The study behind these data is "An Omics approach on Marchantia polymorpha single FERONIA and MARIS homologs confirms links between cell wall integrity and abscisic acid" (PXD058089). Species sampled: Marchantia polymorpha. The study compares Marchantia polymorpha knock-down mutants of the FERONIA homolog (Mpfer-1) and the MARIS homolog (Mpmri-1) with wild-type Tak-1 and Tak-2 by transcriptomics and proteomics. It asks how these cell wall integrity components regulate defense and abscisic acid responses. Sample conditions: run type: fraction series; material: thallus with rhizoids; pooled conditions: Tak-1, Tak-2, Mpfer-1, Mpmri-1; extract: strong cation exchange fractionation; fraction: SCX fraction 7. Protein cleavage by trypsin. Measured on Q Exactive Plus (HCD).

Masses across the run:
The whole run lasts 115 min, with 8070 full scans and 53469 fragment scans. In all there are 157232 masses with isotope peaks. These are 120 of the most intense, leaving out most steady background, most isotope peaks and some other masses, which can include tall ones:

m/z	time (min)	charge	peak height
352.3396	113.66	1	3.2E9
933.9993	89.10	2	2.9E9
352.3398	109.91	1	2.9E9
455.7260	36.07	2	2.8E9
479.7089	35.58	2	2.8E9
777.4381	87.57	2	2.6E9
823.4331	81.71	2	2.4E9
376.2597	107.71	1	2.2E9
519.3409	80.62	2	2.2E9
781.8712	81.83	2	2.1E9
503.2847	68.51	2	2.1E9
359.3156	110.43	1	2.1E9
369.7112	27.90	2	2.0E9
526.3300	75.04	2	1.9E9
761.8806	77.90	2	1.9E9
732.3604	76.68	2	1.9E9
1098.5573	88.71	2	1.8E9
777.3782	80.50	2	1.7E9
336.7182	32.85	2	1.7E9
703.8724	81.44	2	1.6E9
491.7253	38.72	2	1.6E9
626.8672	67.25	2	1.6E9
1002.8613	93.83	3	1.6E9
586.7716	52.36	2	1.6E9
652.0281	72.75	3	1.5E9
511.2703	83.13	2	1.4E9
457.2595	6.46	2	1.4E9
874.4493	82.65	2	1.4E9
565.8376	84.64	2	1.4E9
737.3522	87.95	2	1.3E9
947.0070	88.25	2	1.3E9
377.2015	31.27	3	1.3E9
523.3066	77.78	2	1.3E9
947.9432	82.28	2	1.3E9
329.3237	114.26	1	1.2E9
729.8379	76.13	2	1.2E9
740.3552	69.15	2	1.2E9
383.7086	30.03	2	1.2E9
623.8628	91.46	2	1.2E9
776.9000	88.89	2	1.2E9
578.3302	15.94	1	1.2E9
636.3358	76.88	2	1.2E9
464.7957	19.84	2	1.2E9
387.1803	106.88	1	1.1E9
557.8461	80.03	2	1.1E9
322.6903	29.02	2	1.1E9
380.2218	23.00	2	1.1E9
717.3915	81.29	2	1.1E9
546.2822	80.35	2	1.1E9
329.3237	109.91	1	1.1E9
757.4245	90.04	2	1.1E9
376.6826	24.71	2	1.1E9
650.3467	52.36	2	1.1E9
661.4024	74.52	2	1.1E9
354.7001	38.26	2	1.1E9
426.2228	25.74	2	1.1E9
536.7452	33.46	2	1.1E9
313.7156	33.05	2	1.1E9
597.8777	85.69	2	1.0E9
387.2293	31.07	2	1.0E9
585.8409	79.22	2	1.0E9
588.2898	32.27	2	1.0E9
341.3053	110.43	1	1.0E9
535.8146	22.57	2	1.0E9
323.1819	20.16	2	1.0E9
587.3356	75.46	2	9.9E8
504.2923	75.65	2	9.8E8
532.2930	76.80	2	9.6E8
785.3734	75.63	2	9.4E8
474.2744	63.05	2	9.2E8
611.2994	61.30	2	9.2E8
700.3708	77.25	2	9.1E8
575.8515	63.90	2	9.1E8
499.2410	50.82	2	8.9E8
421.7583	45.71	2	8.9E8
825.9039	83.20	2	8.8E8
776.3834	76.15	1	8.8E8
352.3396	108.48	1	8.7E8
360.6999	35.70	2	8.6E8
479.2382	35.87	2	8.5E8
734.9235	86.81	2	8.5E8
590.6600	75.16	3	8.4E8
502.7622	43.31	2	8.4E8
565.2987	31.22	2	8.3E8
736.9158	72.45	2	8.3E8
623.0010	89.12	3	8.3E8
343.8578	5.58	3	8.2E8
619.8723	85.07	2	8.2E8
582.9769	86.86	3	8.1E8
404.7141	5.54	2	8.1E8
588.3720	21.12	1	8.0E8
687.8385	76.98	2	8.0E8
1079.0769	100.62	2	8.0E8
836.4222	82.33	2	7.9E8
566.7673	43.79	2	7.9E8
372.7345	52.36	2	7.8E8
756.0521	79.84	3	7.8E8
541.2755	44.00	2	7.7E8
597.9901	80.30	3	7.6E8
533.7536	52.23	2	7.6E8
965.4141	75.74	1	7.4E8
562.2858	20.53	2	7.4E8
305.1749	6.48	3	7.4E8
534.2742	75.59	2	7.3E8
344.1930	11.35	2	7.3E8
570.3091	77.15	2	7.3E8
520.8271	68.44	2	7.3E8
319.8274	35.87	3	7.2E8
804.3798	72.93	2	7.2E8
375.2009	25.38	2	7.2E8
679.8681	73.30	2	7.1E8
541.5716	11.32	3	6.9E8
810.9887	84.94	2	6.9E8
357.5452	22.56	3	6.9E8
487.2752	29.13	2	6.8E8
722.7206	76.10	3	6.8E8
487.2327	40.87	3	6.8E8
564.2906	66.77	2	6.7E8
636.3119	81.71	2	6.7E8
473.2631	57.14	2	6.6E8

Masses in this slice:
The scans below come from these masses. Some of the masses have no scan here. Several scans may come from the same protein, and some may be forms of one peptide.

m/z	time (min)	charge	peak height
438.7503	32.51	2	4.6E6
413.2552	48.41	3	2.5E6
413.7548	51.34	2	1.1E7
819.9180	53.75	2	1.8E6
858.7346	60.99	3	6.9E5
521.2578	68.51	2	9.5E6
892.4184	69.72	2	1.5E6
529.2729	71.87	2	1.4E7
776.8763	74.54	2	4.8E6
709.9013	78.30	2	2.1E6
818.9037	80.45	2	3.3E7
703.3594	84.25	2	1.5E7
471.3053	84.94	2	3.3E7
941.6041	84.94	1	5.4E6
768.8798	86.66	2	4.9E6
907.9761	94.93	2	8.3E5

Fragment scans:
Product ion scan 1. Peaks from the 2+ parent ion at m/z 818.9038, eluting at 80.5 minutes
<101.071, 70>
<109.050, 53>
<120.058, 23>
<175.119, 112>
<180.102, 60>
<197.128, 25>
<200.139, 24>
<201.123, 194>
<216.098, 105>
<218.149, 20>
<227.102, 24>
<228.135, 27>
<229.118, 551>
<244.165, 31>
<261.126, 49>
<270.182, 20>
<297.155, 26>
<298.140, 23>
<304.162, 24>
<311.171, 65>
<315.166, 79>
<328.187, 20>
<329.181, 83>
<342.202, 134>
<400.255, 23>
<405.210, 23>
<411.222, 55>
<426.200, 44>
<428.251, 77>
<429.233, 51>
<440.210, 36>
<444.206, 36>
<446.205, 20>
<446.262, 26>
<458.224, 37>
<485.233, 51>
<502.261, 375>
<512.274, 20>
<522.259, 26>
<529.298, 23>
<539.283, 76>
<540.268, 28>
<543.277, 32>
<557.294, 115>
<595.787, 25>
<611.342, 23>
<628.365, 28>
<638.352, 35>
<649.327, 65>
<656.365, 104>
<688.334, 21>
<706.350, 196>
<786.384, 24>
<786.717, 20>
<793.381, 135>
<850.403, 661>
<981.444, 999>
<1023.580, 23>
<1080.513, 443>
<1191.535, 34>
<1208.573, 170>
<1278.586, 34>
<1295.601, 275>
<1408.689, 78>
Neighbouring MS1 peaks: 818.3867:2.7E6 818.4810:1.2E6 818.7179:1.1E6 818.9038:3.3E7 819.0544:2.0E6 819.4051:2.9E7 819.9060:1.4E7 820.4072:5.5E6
Annotated peaks: 175.119 y1+ +R; 304.162 y2+ +E; 405.210 y3+ +T; 502.261 y4+ +P; 649.327 y5+ +F; 706.350 y6+ +G; 793.381 y7+ +S; 850.403 y8+ +G; 981.444 y9+ +M; 1080.513 y10+ +V; 1208.573 y11+ +Q; 1295.601 y12+ +S; 1408.689 y13+ +L; 229.118 b2+ +VE; 342.202 b3+ +L; 429.233 b4+ +S; 557.294 b5+ +Q; 656.365 b6+ +V; 485.233 y4-NH3+; 688.334 y6-H2O+; 1191.535 y11-NH3+; 595.787 y11-H2O++; 1278.586 y12-NH3+; 411.222 b4-H2O+; 539.283 b5-H2O+; 540.268 b5-NH3+; 638.352 b6-H2O+; 201.123 a2+; 529.298 a5+; 628.365 a6+; 200.139 int. QV-CO; 216.098 int. SQ; 228.135 int. QV; 297.155 int. SQV-H2O; 311.171 int. LSQ-H2O; 315.166 int. SQV; 329.181 int. LSQ; 428.251 int. LSQV; 446.205 int. SQVM; 458.224 int. ELSQ; 101.071 imm Q
Candidates, best first:
#1 VELSQVMGSGFPTER: 0.99
From: FAD-binding FR-type domain-containing protein (AXG93_3271s1280, A0A176VQE3)

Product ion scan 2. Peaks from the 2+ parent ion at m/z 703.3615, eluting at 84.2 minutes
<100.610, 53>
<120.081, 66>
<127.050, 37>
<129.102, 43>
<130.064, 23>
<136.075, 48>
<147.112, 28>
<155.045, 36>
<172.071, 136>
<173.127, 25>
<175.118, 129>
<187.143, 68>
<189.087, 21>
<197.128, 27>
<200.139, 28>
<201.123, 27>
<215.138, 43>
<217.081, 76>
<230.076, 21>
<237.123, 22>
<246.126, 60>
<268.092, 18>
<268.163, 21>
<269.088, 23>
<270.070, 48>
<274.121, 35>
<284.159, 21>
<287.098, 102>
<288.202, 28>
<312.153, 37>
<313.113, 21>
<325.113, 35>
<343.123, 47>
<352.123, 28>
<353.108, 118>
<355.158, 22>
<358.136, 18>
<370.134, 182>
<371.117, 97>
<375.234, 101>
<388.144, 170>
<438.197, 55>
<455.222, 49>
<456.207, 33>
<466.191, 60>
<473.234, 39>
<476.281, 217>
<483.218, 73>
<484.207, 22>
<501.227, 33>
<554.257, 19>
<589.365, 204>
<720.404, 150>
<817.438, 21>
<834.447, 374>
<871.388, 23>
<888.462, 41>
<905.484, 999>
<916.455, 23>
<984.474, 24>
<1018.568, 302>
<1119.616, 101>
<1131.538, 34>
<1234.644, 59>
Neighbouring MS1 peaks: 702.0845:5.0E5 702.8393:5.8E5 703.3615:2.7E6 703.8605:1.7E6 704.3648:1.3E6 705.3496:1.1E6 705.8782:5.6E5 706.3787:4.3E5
Annotated peaks: 175.118 y1+ +R; 288.202 y2+ +I; 375.234 y3+ +S; 476.281 y4+ +T; 589.365 y5+ +I; 720.404 y6+ +M; 834.447 y7+ +N; 905.484 y8+ +A; 1018.568 y9+ +I; 1119.616 y10+ +T; 1234.644 y11+ +D; 172.071 b2+ +GN; 287.098 b3+ +D; 388.144 b4+ +T; 501.227 b5+ +I; 888.462 y8-NH3+; 155.045 b2-NH3+; 269.088 b3-H2O+; 270.070 b3-NH3+; 370.134 b4-H2O+; 371.117 b4-NH3+; 483.218 b5-H2O+; 484.207 b5-NH3+; 554.257 b6-H2O+; 473.234 a5+; 173.127 int. SI-CO; 187.143 int. TI-CO; 189.087 int. TS; 197.128 int. TI-H2O; 201.123 int. SI; 215.138 int. TI; 217.081 int. DT; 230.076 int. ND
Candidates, best first:
#1 GNDTIANMITSIR: 0.99
From: Small ribosomal subunit protein uS8c (rps8, P06362)

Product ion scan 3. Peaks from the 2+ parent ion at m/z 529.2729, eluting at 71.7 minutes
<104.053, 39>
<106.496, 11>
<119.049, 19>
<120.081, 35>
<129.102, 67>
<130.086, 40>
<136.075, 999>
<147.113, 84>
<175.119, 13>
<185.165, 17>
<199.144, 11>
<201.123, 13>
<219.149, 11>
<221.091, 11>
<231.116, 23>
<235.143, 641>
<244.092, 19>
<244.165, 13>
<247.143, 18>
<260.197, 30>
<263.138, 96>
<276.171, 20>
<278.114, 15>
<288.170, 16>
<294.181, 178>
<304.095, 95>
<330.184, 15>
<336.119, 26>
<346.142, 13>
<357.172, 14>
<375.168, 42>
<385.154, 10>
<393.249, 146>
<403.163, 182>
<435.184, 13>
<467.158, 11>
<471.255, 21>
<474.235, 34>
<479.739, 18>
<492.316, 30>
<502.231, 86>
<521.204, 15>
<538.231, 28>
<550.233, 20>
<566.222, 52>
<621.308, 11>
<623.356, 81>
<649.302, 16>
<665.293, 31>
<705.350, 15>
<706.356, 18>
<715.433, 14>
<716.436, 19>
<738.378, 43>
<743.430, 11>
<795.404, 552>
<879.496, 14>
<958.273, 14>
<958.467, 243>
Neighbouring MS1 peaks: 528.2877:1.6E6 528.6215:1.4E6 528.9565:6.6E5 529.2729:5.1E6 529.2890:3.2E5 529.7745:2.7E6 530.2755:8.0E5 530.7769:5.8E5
Annotated peaks: 147.113 y1+ +K; 294.181 y2+ +F; 393.249 y3+ +V; 492.316 y4+ +V; 623.356 y5+ +M; 738.378 y6+ +D; 795.404 y7+ +G; 958.467 y8+ +Y; 479.739 y8++; 263.138 b2+ +VY; 435.184 b4+ +GD; 566.222 b5+ +M; 665.293 b6+ +V; 129.102 y1-H2O+; 130.086 y1-NH3+; 276.171 y2-H2O+; 235.143 a2+; 538.231 a5+; 199.144 int. VV; 219.149 int. VF-CO; 221.091 int. YG; 231.116 int. MV; 247.143 int. VF; 304.095 int. GDM; 330.184 int. MVV; 336.119 int. YGD; 346.142 int. DMV; 403.163 int. GDMV; 467.158 int. YGDM; 104.053 imm M; 120.081 imm F; 136.075 imm Y
Candidates, best first:
#1 VYGDMVVFK: 0.99
From: Uncharacterized protein (AXG93_3661s1270, A0A176VLA1)

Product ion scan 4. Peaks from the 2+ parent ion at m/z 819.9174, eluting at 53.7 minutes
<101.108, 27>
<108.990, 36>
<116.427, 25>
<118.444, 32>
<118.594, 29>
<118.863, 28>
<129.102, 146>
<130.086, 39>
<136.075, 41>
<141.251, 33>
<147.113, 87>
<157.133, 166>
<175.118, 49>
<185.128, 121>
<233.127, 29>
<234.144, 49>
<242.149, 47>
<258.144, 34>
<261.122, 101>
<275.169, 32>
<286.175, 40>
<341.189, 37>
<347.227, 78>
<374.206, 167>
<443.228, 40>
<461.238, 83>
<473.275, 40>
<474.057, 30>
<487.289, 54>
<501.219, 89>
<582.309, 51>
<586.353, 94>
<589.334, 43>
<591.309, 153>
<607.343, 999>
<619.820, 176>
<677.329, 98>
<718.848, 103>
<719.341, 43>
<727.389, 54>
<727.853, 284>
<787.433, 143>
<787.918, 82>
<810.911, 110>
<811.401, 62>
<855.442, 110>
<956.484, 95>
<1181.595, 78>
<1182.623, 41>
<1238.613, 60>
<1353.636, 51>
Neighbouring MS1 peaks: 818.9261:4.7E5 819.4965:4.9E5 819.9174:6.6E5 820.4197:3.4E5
Annotated peaks: 147.113 y1+ +K; 341.189 y3+ +GH; 501.219 y4+ +C(cam); 727.389 y6+ +LL; 855.442 y8+ +GA; 956.484 y9+ +T; 1181.595 y11+ +PQ; 591.309 y11++; 1238.613 y12+ +G; 619.820 y12++; 1353.636 y13+ +N(deam); 677.329 y13++; 727.853 y14++ +T; 185.128 b2+ +AI; 286.175 b3+ +T; 129.102 y1-H2O+; 130.086 y1-NH3+; 582.309 y11-H2O++; 718.848 y14-H2O++; 719.341 y14-NH3++; 157.133 a2+; 810.911 precursor-H2O++; 811.401 precursor-NH3++; 242.149 int. GAL; 101.108 imm K
Candidates, best first:
#1 AITN(deam)GPQTGALLC(cam)GHK: 0.90
From: FAD-binding FR-type domain-containing protein (AXG93_3271s1280, A0A176VQE3)

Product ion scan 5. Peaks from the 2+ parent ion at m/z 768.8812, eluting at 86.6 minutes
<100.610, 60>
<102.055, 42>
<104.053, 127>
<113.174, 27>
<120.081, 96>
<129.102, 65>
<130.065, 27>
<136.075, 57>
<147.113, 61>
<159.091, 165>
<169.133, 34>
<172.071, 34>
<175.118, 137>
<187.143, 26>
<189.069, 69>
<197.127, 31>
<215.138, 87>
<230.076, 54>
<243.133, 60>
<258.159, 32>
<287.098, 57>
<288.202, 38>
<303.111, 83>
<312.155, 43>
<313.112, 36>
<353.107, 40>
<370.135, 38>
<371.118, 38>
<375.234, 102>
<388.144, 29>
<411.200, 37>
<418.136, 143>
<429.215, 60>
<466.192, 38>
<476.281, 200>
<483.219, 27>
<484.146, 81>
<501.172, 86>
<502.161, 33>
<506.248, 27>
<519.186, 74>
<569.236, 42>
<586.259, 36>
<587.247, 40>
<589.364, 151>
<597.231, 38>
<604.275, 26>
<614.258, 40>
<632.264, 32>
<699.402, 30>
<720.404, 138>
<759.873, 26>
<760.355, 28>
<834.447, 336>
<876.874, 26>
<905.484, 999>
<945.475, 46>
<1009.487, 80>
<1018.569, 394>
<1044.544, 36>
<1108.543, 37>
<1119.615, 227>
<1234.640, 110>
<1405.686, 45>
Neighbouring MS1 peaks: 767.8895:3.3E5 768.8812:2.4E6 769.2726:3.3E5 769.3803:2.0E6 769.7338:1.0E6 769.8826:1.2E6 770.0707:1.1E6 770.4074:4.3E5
Relative to scan 2, the neutral mass is about 131.04 Da heavier. The peaks in common include scan 2's y4+, y5+, y6+, y7+, y8+, y9+, y10+ and y11+. Shifted by that mass: that scan's b2+ to 303.111 (b3+ here), b3+ to 418.136 (b4+ here), b4+ to 519.186 (b5+ here), b5+ to 632.264 (b6+ here).
Annotated peaks: 175.118 y1+ +R; 288.202 y2+ +I; 375.234 y3+ +S; 476.281 y4+ +T; 589.364 y5+ +I; 720.404 y6+ +M; 834.447 y7+ +N; 905.484 y8+ +A; 1018.569 y9+ +I; 1119.615 y10+ +T; 1234.640 y11+ +D; 189.069 b2+ +MG; 303.111 b3+ +N; 418.136 b4+ +D; 519.186 b5+ +T; 632.264 b6+ +I; 501.172 b5-H2O+; 502.161 b5-NH3+; 614.258 b6-H2O+; 604.275 a6+; 759.873 precursor-H2O++; 172.071 int. GN; 187.143 int. TI-CO; 197.127 int. TI-H2O; 215.138 int. TI; 230.076 int. ND; 287.098 int. GND; 388.144 int. GNDT; 104.053 imm M
Candidates, best first:
#1 MGNDTIANMITSIR: 0.99
From: Small ribosomal subunit protein uS8c (rps8, P06362)

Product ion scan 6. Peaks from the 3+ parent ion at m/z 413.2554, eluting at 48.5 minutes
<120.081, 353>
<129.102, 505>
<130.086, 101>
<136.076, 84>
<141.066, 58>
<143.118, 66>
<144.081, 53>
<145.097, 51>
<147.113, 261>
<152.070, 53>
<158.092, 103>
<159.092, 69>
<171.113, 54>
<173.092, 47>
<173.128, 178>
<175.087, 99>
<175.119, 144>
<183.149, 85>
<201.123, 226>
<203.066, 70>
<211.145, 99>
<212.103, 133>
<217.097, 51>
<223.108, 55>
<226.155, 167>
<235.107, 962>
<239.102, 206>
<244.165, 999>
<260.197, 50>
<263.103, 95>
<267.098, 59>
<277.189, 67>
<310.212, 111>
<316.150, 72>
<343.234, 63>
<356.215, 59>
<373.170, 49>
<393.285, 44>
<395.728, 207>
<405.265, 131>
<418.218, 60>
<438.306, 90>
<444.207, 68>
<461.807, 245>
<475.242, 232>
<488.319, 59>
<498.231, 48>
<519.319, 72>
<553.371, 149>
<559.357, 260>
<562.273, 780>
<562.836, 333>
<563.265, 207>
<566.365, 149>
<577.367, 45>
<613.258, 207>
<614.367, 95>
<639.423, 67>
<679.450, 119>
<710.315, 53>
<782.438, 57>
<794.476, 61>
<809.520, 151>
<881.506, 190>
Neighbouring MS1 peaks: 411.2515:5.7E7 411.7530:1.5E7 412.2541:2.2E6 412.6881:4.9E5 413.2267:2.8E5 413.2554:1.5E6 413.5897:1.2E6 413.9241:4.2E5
Annotated peaks: 147.113 y1+ +K; 244.165 y2+ +P; 343.234 y3+ +V; 553.371 y5+ +PI; 277.189 y5++; 809.520 y8+ +GAK; 405.265 y8++; 461.807 y9++ +L; 519.319 y10++ +D; 562.836 y11++ +S; 201.123 b2+ +LS; 316.150 b3+ +D; 782.438 b8+; 129.102 y1-H2O+; 130.086 y1-NH3+; 226.155 y2-H2O+; 438.306 y4-H2O+; 173.128 a2+; 310.212 int. PIV; 373.170 int. SDLG
Candidates, best first:
#1 LSDLGAKPIVPK: 0.99
From: NADPH-dependent diflavin oxidoreductase 1 (AXG93_3556s1130, A0A176WJC7)

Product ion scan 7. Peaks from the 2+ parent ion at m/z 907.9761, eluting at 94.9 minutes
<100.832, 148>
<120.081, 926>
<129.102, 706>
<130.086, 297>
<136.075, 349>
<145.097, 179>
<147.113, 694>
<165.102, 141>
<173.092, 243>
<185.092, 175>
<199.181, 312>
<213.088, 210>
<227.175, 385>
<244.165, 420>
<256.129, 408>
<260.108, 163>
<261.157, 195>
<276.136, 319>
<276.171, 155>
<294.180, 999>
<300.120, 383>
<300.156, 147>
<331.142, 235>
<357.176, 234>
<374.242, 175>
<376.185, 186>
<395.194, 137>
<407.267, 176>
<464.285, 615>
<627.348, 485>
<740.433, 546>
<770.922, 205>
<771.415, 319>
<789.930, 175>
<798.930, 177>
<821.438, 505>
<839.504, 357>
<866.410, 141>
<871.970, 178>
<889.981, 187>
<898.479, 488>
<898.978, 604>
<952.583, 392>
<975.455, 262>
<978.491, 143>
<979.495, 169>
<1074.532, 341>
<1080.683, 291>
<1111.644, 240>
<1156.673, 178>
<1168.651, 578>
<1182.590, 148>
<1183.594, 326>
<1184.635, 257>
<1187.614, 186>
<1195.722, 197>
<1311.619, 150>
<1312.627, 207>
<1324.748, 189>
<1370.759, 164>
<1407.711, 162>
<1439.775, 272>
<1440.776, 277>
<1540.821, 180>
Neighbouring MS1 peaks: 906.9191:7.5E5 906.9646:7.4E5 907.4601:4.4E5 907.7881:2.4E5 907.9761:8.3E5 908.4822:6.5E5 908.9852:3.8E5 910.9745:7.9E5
Annotated peaks: 147.113 y1+ +K; 261.157 y2+ +N; 376.185 y3+ +D; 978.491 y8+; 1182.590 y10+ +GF; 1311.619 y11+ +E; 227.175 b2+ +IL; 374.242 b3+ +F; 129.102 y1-H2O+; 130.086 y1-NH3+; 199.181 a2+; 120.081 imm F; 979.495 y8+ M+1; 1183.594 y10+ M+1; 1312.627 y11+ M+1
Candidates, best first:
#1 ILFQEGFIDNFIDNK with an M+2 precursor: 0.90
From: Small ribosomal subunit protein uS8c (rps8, P06362)

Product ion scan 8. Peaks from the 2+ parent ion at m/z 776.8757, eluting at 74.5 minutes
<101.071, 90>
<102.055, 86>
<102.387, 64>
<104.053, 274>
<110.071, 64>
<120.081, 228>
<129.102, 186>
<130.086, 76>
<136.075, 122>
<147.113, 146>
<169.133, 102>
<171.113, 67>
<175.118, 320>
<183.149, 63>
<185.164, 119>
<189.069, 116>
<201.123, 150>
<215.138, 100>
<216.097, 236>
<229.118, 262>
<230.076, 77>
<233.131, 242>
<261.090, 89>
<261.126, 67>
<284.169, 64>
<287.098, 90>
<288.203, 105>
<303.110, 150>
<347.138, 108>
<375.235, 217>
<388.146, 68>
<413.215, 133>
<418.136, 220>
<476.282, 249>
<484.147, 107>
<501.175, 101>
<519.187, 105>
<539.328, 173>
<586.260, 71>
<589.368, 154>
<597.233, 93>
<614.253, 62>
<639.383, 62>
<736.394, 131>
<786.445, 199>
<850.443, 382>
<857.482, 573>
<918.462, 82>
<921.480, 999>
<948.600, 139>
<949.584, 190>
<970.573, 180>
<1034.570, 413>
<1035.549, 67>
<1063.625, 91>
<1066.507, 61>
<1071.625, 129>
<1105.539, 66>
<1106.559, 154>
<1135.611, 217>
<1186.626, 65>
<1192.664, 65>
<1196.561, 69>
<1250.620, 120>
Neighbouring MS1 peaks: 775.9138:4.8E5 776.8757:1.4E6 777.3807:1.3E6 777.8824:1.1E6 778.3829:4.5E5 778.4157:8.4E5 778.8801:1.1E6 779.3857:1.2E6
Compared with scan 5, the neutral mass is about 15.99 Da heavier. Shared peaks include that scan's b3+, b4+, b5+, y1+, y2+, y3+, y4+ and y5+. Shifted by that mass: scan 5's y6+ to 736.394, y7+ to 850.443, y8+ to 921.480, y9+ to 1034.570, y10+ to 1135.611.
Annotated peaks: 175.118 y1+ +R; 288.203 y2+ +I; 375.235 y3+ +S; 476.282 y4+ +T; 589.368 y5+ +I; 736.394 y6+ +M(ox); 850.443 y7+ +N; 921.480 y8+ +A; 1034.570 y9+ +I; 1135.611 y10+ +T; 1250.620 y11+ +D; 189.069 b2+ +MG; 303.110 b3+ +N; 418.136 b4+ +D; 519.187 b5+ +T; 786.445 y7-CH4SO+; 857.482 y8-CH4SO+; 501.175 b5-H2O+; 614.253 b6-H2O+; 201.123 int. SI; 215.138 int. TI; 230.076 int. ND; 233.131 int. M(ox)I-CO; 261.126 int. M(ox)I; 287.098 int. GND; 388.146 int. GNDT; 104.053 imm M
Candidates, best first:
#1 MGNDTIANM(ox)ITSIR: 0.99
From: Small ribosomal subunit protein uS8c (rps8, P06362)

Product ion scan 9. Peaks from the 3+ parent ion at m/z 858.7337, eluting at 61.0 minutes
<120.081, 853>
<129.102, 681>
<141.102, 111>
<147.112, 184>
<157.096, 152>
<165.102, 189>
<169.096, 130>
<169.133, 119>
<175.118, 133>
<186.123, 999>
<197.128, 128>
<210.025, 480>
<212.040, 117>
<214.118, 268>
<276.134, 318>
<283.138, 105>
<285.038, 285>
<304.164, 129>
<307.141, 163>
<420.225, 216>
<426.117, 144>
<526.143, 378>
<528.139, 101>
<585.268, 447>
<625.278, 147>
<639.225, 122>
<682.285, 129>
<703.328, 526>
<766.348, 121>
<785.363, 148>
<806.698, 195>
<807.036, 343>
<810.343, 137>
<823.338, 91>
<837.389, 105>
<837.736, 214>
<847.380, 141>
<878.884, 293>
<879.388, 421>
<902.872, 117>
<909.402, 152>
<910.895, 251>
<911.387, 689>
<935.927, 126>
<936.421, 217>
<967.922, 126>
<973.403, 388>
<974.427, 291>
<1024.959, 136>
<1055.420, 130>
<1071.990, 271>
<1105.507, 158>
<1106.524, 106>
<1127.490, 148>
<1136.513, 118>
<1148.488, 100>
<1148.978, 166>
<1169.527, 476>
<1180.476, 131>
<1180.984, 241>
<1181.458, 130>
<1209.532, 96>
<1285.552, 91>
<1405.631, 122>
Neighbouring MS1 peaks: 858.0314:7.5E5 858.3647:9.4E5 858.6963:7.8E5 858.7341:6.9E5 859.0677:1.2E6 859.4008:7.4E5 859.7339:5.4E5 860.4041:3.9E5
Annotated peaks: 147.112 y1+ +K; 307.141 y2+ +C(cam); 420.225 y3+ +L; 682.285 y5+ +M(ox)D; 810.343 y6+ +Q; 973.403 y7+ +Y; 1169.527 y9+ +PV; 585.268 y9++; 936.421 y15++; 1071.990 y18++ +GDV; 1209.532 y20++ +FQ; 806.698 y20+++; 157.096 b2+ +GV; 304.164 b3+ +F; 703.328 b7+; 909.402 y7-CH4SO+; 1127.490 y19-NH3++; 129.102 a2+; 120.081 imm F; 807.036 y20+++ M+1
Candidates, best first:
#1 GVFQGDVKDESKDPVYQM(ox)DLC(cam)K: 0.99
From: Enoyl-CoA hydratase (AXG93_3545s1120, A0A176VW16)

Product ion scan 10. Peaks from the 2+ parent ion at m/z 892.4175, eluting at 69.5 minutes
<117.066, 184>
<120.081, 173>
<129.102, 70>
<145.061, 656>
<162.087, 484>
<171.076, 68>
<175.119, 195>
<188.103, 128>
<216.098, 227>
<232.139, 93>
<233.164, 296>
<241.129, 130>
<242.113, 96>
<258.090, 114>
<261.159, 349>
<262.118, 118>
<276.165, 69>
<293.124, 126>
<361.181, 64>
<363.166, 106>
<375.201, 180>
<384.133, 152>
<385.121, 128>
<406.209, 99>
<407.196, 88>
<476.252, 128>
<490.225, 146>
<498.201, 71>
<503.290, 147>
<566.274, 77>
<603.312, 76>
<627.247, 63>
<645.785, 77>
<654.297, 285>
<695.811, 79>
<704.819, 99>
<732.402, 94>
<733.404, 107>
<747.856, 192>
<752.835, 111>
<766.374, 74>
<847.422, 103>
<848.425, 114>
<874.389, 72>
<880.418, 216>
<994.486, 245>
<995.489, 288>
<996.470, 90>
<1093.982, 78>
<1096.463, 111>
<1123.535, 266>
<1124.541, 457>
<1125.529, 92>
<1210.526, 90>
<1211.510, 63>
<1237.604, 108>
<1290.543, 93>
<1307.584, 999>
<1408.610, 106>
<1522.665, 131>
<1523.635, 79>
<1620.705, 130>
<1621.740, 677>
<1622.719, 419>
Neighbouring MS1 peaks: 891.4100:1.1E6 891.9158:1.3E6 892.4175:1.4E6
Annotated peaks: 175.119 y1+ +R; 232.139 y2+ +G; 361.181 y3+ +E; 490.225 y4+ +E; 603.312 y5+ +I; 766.374 y6+ +Y; 880.418 y7+ +N; 1210.526 y10+ +NTD; 1307.584 y11+ +P; 654.297 y11++; 1408.610 y12+ +T; 704.819 y12++; 1522.665 y13+ +N; 261.159 b2+ +IF; 375.201 b3+ +N; 476.252 b4+ +T; 1290.543 y11-NH3+; 645.785 y11-NH3++; 695.811 y12-H2O++; 752.835 y13-H2O++; 233.164 a2+; 363.166 int. FNT; 120.081 imm F
Candidates, best first:
#1 IFNTPNTDNYIEEGR with an M+1 precursor: 0.99
From: DNA-directed DNA polymerase (AXG93_1615s1200, A0A176VUN3)

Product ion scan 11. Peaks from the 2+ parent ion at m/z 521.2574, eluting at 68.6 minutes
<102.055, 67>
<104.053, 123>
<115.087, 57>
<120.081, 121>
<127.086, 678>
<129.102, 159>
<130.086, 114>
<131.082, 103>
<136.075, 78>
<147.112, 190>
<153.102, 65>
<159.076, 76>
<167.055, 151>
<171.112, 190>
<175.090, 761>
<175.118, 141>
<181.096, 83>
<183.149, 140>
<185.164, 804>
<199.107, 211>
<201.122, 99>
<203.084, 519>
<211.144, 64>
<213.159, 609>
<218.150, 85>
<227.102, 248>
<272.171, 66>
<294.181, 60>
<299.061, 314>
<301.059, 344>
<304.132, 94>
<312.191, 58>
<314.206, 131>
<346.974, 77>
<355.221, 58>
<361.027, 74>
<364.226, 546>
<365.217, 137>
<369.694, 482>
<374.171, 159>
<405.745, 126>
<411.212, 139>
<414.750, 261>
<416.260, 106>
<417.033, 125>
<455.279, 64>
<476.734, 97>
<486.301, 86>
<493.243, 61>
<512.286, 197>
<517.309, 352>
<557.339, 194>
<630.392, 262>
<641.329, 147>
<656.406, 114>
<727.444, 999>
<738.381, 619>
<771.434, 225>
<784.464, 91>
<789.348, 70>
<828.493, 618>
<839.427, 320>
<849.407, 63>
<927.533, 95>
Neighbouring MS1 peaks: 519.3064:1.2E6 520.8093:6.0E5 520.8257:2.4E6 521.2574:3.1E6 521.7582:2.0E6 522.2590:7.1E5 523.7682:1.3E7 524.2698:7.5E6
Annotated peaks: 147.112 y1+ +K; 218.150 y2+ +A; 365.217 y3+ +F; 512.286 y4+ +F; 641.329 y5+ +E; 738.381 y6+ +P; 369.694 y6++; 839.427 y7+ +T; 203.084 b2+ +AM; 304.132 b3+ +T; 129.102 y1-H2O+; 130.086 y1-NH3+; 201.122 y2-NH3+; 411.212 y7-H2O++; 476.734 y8-H2O++; 175.090 a2+; 374.171 int. PEF; 102.055 imm E; 104.053 imm M; 120.081 imm F
Candidates, best first:
#1 AMTPEFFAK: 0.99
From: Enoyl-CoA hydratase (AXG93_3545s1120, A0A176VW16)
Likely interfering peptide: LVTPLTLQR, 2+, precursor 520.83. Ions: 175.118 y1+; 213.159 b2+; 314.206 b3+; 416.260 y3+; 517.309 y4+; 630.392 y5+; 727.444 y6+; 828.493 y7+

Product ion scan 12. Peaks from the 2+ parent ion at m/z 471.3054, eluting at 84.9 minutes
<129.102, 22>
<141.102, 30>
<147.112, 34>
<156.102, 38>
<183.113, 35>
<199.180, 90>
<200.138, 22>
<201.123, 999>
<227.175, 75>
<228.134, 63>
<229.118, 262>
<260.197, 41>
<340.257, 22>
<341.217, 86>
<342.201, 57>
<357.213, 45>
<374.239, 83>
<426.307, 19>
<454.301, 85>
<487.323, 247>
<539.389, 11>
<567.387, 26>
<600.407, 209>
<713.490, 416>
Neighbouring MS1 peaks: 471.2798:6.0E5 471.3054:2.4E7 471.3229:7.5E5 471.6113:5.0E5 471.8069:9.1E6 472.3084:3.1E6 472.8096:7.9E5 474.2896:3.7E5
Annotated peaks: 147.112 y1+ +K; 260.197 y2+ +L; 374.239 y3+ +N; 487.323 y4+ +L; 600.407 y5+ +I; 713.490 y6+ +L; 229.118 b2+ +DI; 342.201 b3+ +L; 129.102 y1-H2O+; 357.213 y3-NH3+; 201.123 a2+; 199.180 int. IL-CO; 200.138 int. LN-CO; 227.175 int. IL; 228.134 int. LN; 340.257 int. ILI; 341.217 int. ILN; 454.301 int. LILN
Candidates, best first:
#1 DILILNLK: 0.99
From: Small ribosomal subunit protein uS8c (rps8, P06362)

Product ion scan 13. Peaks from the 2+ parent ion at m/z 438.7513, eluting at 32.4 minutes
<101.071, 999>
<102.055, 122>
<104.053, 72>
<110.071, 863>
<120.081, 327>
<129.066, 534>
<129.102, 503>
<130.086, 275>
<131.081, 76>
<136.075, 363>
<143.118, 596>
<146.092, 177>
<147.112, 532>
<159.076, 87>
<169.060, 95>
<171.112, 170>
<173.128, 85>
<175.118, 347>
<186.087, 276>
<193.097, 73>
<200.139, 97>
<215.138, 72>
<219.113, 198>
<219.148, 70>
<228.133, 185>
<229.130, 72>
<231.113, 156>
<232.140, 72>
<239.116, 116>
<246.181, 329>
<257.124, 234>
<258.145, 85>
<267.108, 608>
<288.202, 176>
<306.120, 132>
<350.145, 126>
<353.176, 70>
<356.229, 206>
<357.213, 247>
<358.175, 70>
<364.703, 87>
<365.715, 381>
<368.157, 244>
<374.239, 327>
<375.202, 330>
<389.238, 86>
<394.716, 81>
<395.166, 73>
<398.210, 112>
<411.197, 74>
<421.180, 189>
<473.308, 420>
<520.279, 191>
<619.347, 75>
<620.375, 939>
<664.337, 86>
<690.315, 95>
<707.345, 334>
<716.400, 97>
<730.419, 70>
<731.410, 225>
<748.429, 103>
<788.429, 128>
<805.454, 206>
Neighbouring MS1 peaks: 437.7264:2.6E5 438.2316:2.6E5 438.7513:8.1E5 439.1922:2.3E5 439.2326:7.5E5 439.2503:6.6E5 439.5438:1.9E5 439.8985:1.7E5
Annotated peaks: 147.112 y1+ +K; 246.181 y2+ +V; 374.239 y3+ +Q; 473.308 y4+ +V; 620.375 y5+ +F; 748.429 y6+ +Q; 805.454 y7+ +G; 129.066 b2+ +AG; 257.124 b3+ +Q; 129.102 y1-H2O+; 130.086 y1-NH3+; 356.229 y3-H2O+; 357.213 y3-NH3+; 731.410 y6-NH3+; 788.429 y7-NH3+; 394.716 y7-NH3++; 239.116 b3-H2O+; 101.071 a2+; 229.130 a3+; 186.087 int. GQ; 200.139 int. VQ-CO; 228.133 int. VQ; 375.202 int. QFV; 120.081 imm F
Candidates, best first:
#1 AGQFVQVK: 0.99
From: FAD-binding FR-type domain-containing protein (AXG93_3271s1280, A0A176VQE3)

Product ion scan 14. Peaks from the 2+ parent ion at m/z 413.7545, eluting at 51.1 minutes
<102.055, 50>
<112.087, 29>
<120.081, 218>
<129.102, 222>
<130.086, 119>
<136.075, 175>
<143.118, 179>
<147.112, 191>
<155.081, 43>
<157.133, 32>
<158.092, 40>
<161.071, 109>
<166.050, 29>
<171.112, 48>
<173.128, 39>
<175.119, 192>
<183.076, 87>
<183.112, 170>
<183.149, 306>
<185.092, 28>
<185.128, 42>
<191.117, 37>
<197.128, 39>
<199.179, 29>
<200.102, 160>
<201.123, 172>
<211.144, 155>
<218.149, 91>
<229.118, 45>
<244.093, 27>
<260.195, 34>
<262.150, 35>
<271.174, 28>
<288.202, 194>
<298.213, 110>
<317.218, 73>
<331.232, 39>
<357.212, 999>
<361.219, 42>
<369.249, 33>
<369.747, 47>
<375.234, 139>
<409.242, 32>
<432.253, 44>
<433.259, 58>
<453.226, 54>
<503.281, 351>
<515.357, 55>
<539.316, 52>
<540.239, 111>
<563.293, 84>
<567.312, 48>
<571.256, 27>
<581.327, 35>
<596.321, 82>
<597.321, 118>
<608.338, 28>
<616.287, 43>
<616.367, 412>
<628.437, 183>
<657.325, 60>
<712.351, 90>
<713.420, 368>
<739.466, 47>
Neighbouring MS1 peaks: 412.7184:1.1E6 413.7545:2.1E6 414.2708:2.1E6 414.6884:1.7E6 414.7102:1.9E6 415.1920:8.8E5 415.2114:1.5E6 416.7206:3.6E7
Annotated peaks: 147.112 y1+ +K; 260.195 y2+ +L; 317.218 y3+ +G; 503.281 y5+ +GE; 616.367 y6+ +L; 713.420 y7+ +P; 357.212 y7++; 211.144 b2+ +LP; 567.312 b6+; 129.102 y1-H2O+; 130.086 y1-NH3+; 183.149 a2+; 539.316 a6+; 143.118 int. LG-CO; 171.112 int. LG; 244.093 int. GEG; 102.055 imm E
Candidates, best first:
#1 LPLGEGLK: 0.90
From: Enoyl-CoA hydratase (AXG93_3545s1120, A0A176VW16)

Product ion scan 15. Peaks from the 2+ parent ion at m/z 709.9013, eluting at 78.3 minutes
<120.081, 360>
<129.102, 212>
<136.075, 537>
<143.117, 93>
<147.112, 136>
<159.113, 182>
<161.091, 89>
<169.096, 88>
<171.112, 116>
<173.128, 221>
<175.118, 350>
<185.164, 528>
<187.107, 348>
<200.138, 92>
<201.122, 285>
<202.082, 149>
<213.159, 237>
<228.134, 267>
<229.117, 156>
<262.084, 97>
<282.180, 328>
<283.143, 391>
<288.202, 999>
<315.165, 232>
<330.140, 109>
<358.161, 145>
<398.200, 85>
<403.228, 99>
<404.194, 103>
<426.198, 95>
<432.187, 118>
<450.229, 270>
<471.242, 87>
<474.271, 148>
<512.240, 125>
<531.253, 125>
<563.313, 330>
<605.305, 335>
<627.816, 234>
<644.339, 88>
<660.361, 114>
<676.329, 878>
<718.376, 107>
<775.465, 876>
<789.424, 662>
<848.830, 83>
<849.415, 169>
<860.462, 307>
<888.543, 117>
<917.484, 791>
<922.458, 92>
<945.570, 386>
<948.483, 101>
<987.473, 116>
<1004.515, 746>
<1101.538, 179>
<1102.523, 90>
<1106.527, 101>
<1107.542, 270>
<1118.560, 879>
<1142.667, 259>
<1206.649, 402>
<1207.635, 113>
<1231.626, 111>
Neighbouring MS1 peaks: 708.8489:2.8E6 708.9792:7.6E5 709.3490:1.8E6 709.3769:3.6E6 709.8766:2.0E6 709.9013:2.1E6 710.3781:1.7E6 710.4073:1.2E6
Annotated peaks: 175.118 y1+ +R; 450.229 y4+ +STS; 563.313 y5+ +L; 775.465 y7+ +VI; 888.543 y8+ +I; 945.570 y9+ +G; 1206.649 y12+ +GGM(ox); 660.361 y13++ +L; 213.159 b2+ +VL; 531.253 b6+; 644.339 b7+ +I; 185.164 a2+; 228.134 int. LGG; 262.084 int. GGM(ox)
Candidates, best first:
#1 VLGGM(ox)GIVILSTSR: 0.90
From: Small ribosomal subunit protein uS8c (rps8, P06362)

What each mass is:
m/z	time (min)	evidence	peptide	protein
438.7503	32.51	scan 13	AGQFVQVK	FAD-binding FR-type domain-containing protein (A0A176VQE3)
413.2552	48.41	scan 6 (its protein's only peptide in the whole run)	LSDLGAKPIVPK	NADPH-dependent diflavin oxidoreductase 1 (A0A176WJC7) (rests on one peptide)
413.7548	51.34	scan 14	LPLGEGLK	Enoyl-CoA hydratase (A0A176VW16)
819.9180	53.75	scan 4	AITN(deam)GPQTGALLC(cam)GHK	FAD-binding FR-type domain-containing protein (A0A176VQE3)
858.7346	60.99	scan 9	GVFQGDVKDESKDPVYQM(ox)DLC(cam)K	Enoyl-CoA hydratase (A0A176VW16)
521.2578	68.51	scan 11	AMTPEFFAK	Enoyl-CoA hydratase (A0A176VW16)
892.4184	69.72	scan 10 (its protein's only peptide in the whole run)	IFNTPNTDNYIEEGR with an M+1 precursor	DNA-directed DNA polymerase (A0A176VUN3) (rests on one peptide)
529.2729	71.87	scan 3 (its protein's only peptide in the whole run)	VYGDMVVFK	Uncharacterized protein (A0A176VLA1) (rests on one peptide)
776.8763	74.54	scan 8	MGNDTIANM(ox)ITSIR	rps8
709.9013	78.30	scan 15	VLGGM(ox)GIVILSTSR	rps8
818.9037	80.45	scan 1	VELSQVMGSGFPTER	FAD-binding FR-type domain-containing protein (A0A176VQE3)
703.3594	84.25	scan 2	GNDTIANMITSIR	rps8
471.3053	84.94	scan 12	DILILNLK	rps8
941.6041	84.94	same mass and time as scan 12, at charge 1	DILILNLK	rps8
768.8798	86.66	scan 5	MGNDTIANMITSIR	rps8
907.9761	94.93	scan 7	ILFQEGFIDNFIDNK with an M+2 precursor	rps8

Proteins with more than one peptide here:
- Scans 1, 4 and 13: 3 peptides of FAD-binding FR-type domain-containing protein (AXG93_3271s1280, A0A176VQE3). These scans cover residues 133-140, 187-201 and 294-309 of its 333 residues.
- Scans 2, 5, 7, 8, 12 and 15: 5 peptides of Small ribosomal subunit protein uS8c (rps8, P06362). These scans cover residues 1-14, 38-52, 57-64 and 97-110 of its 132 residues.
- Scans 9, 11 and 14: 3 peptides of Enoyl-CoA hydratase (AXG93_3545s1120, A0A176VW16). These scans cover residues 81-102, 225-232 and 244-252 of its 267 residues.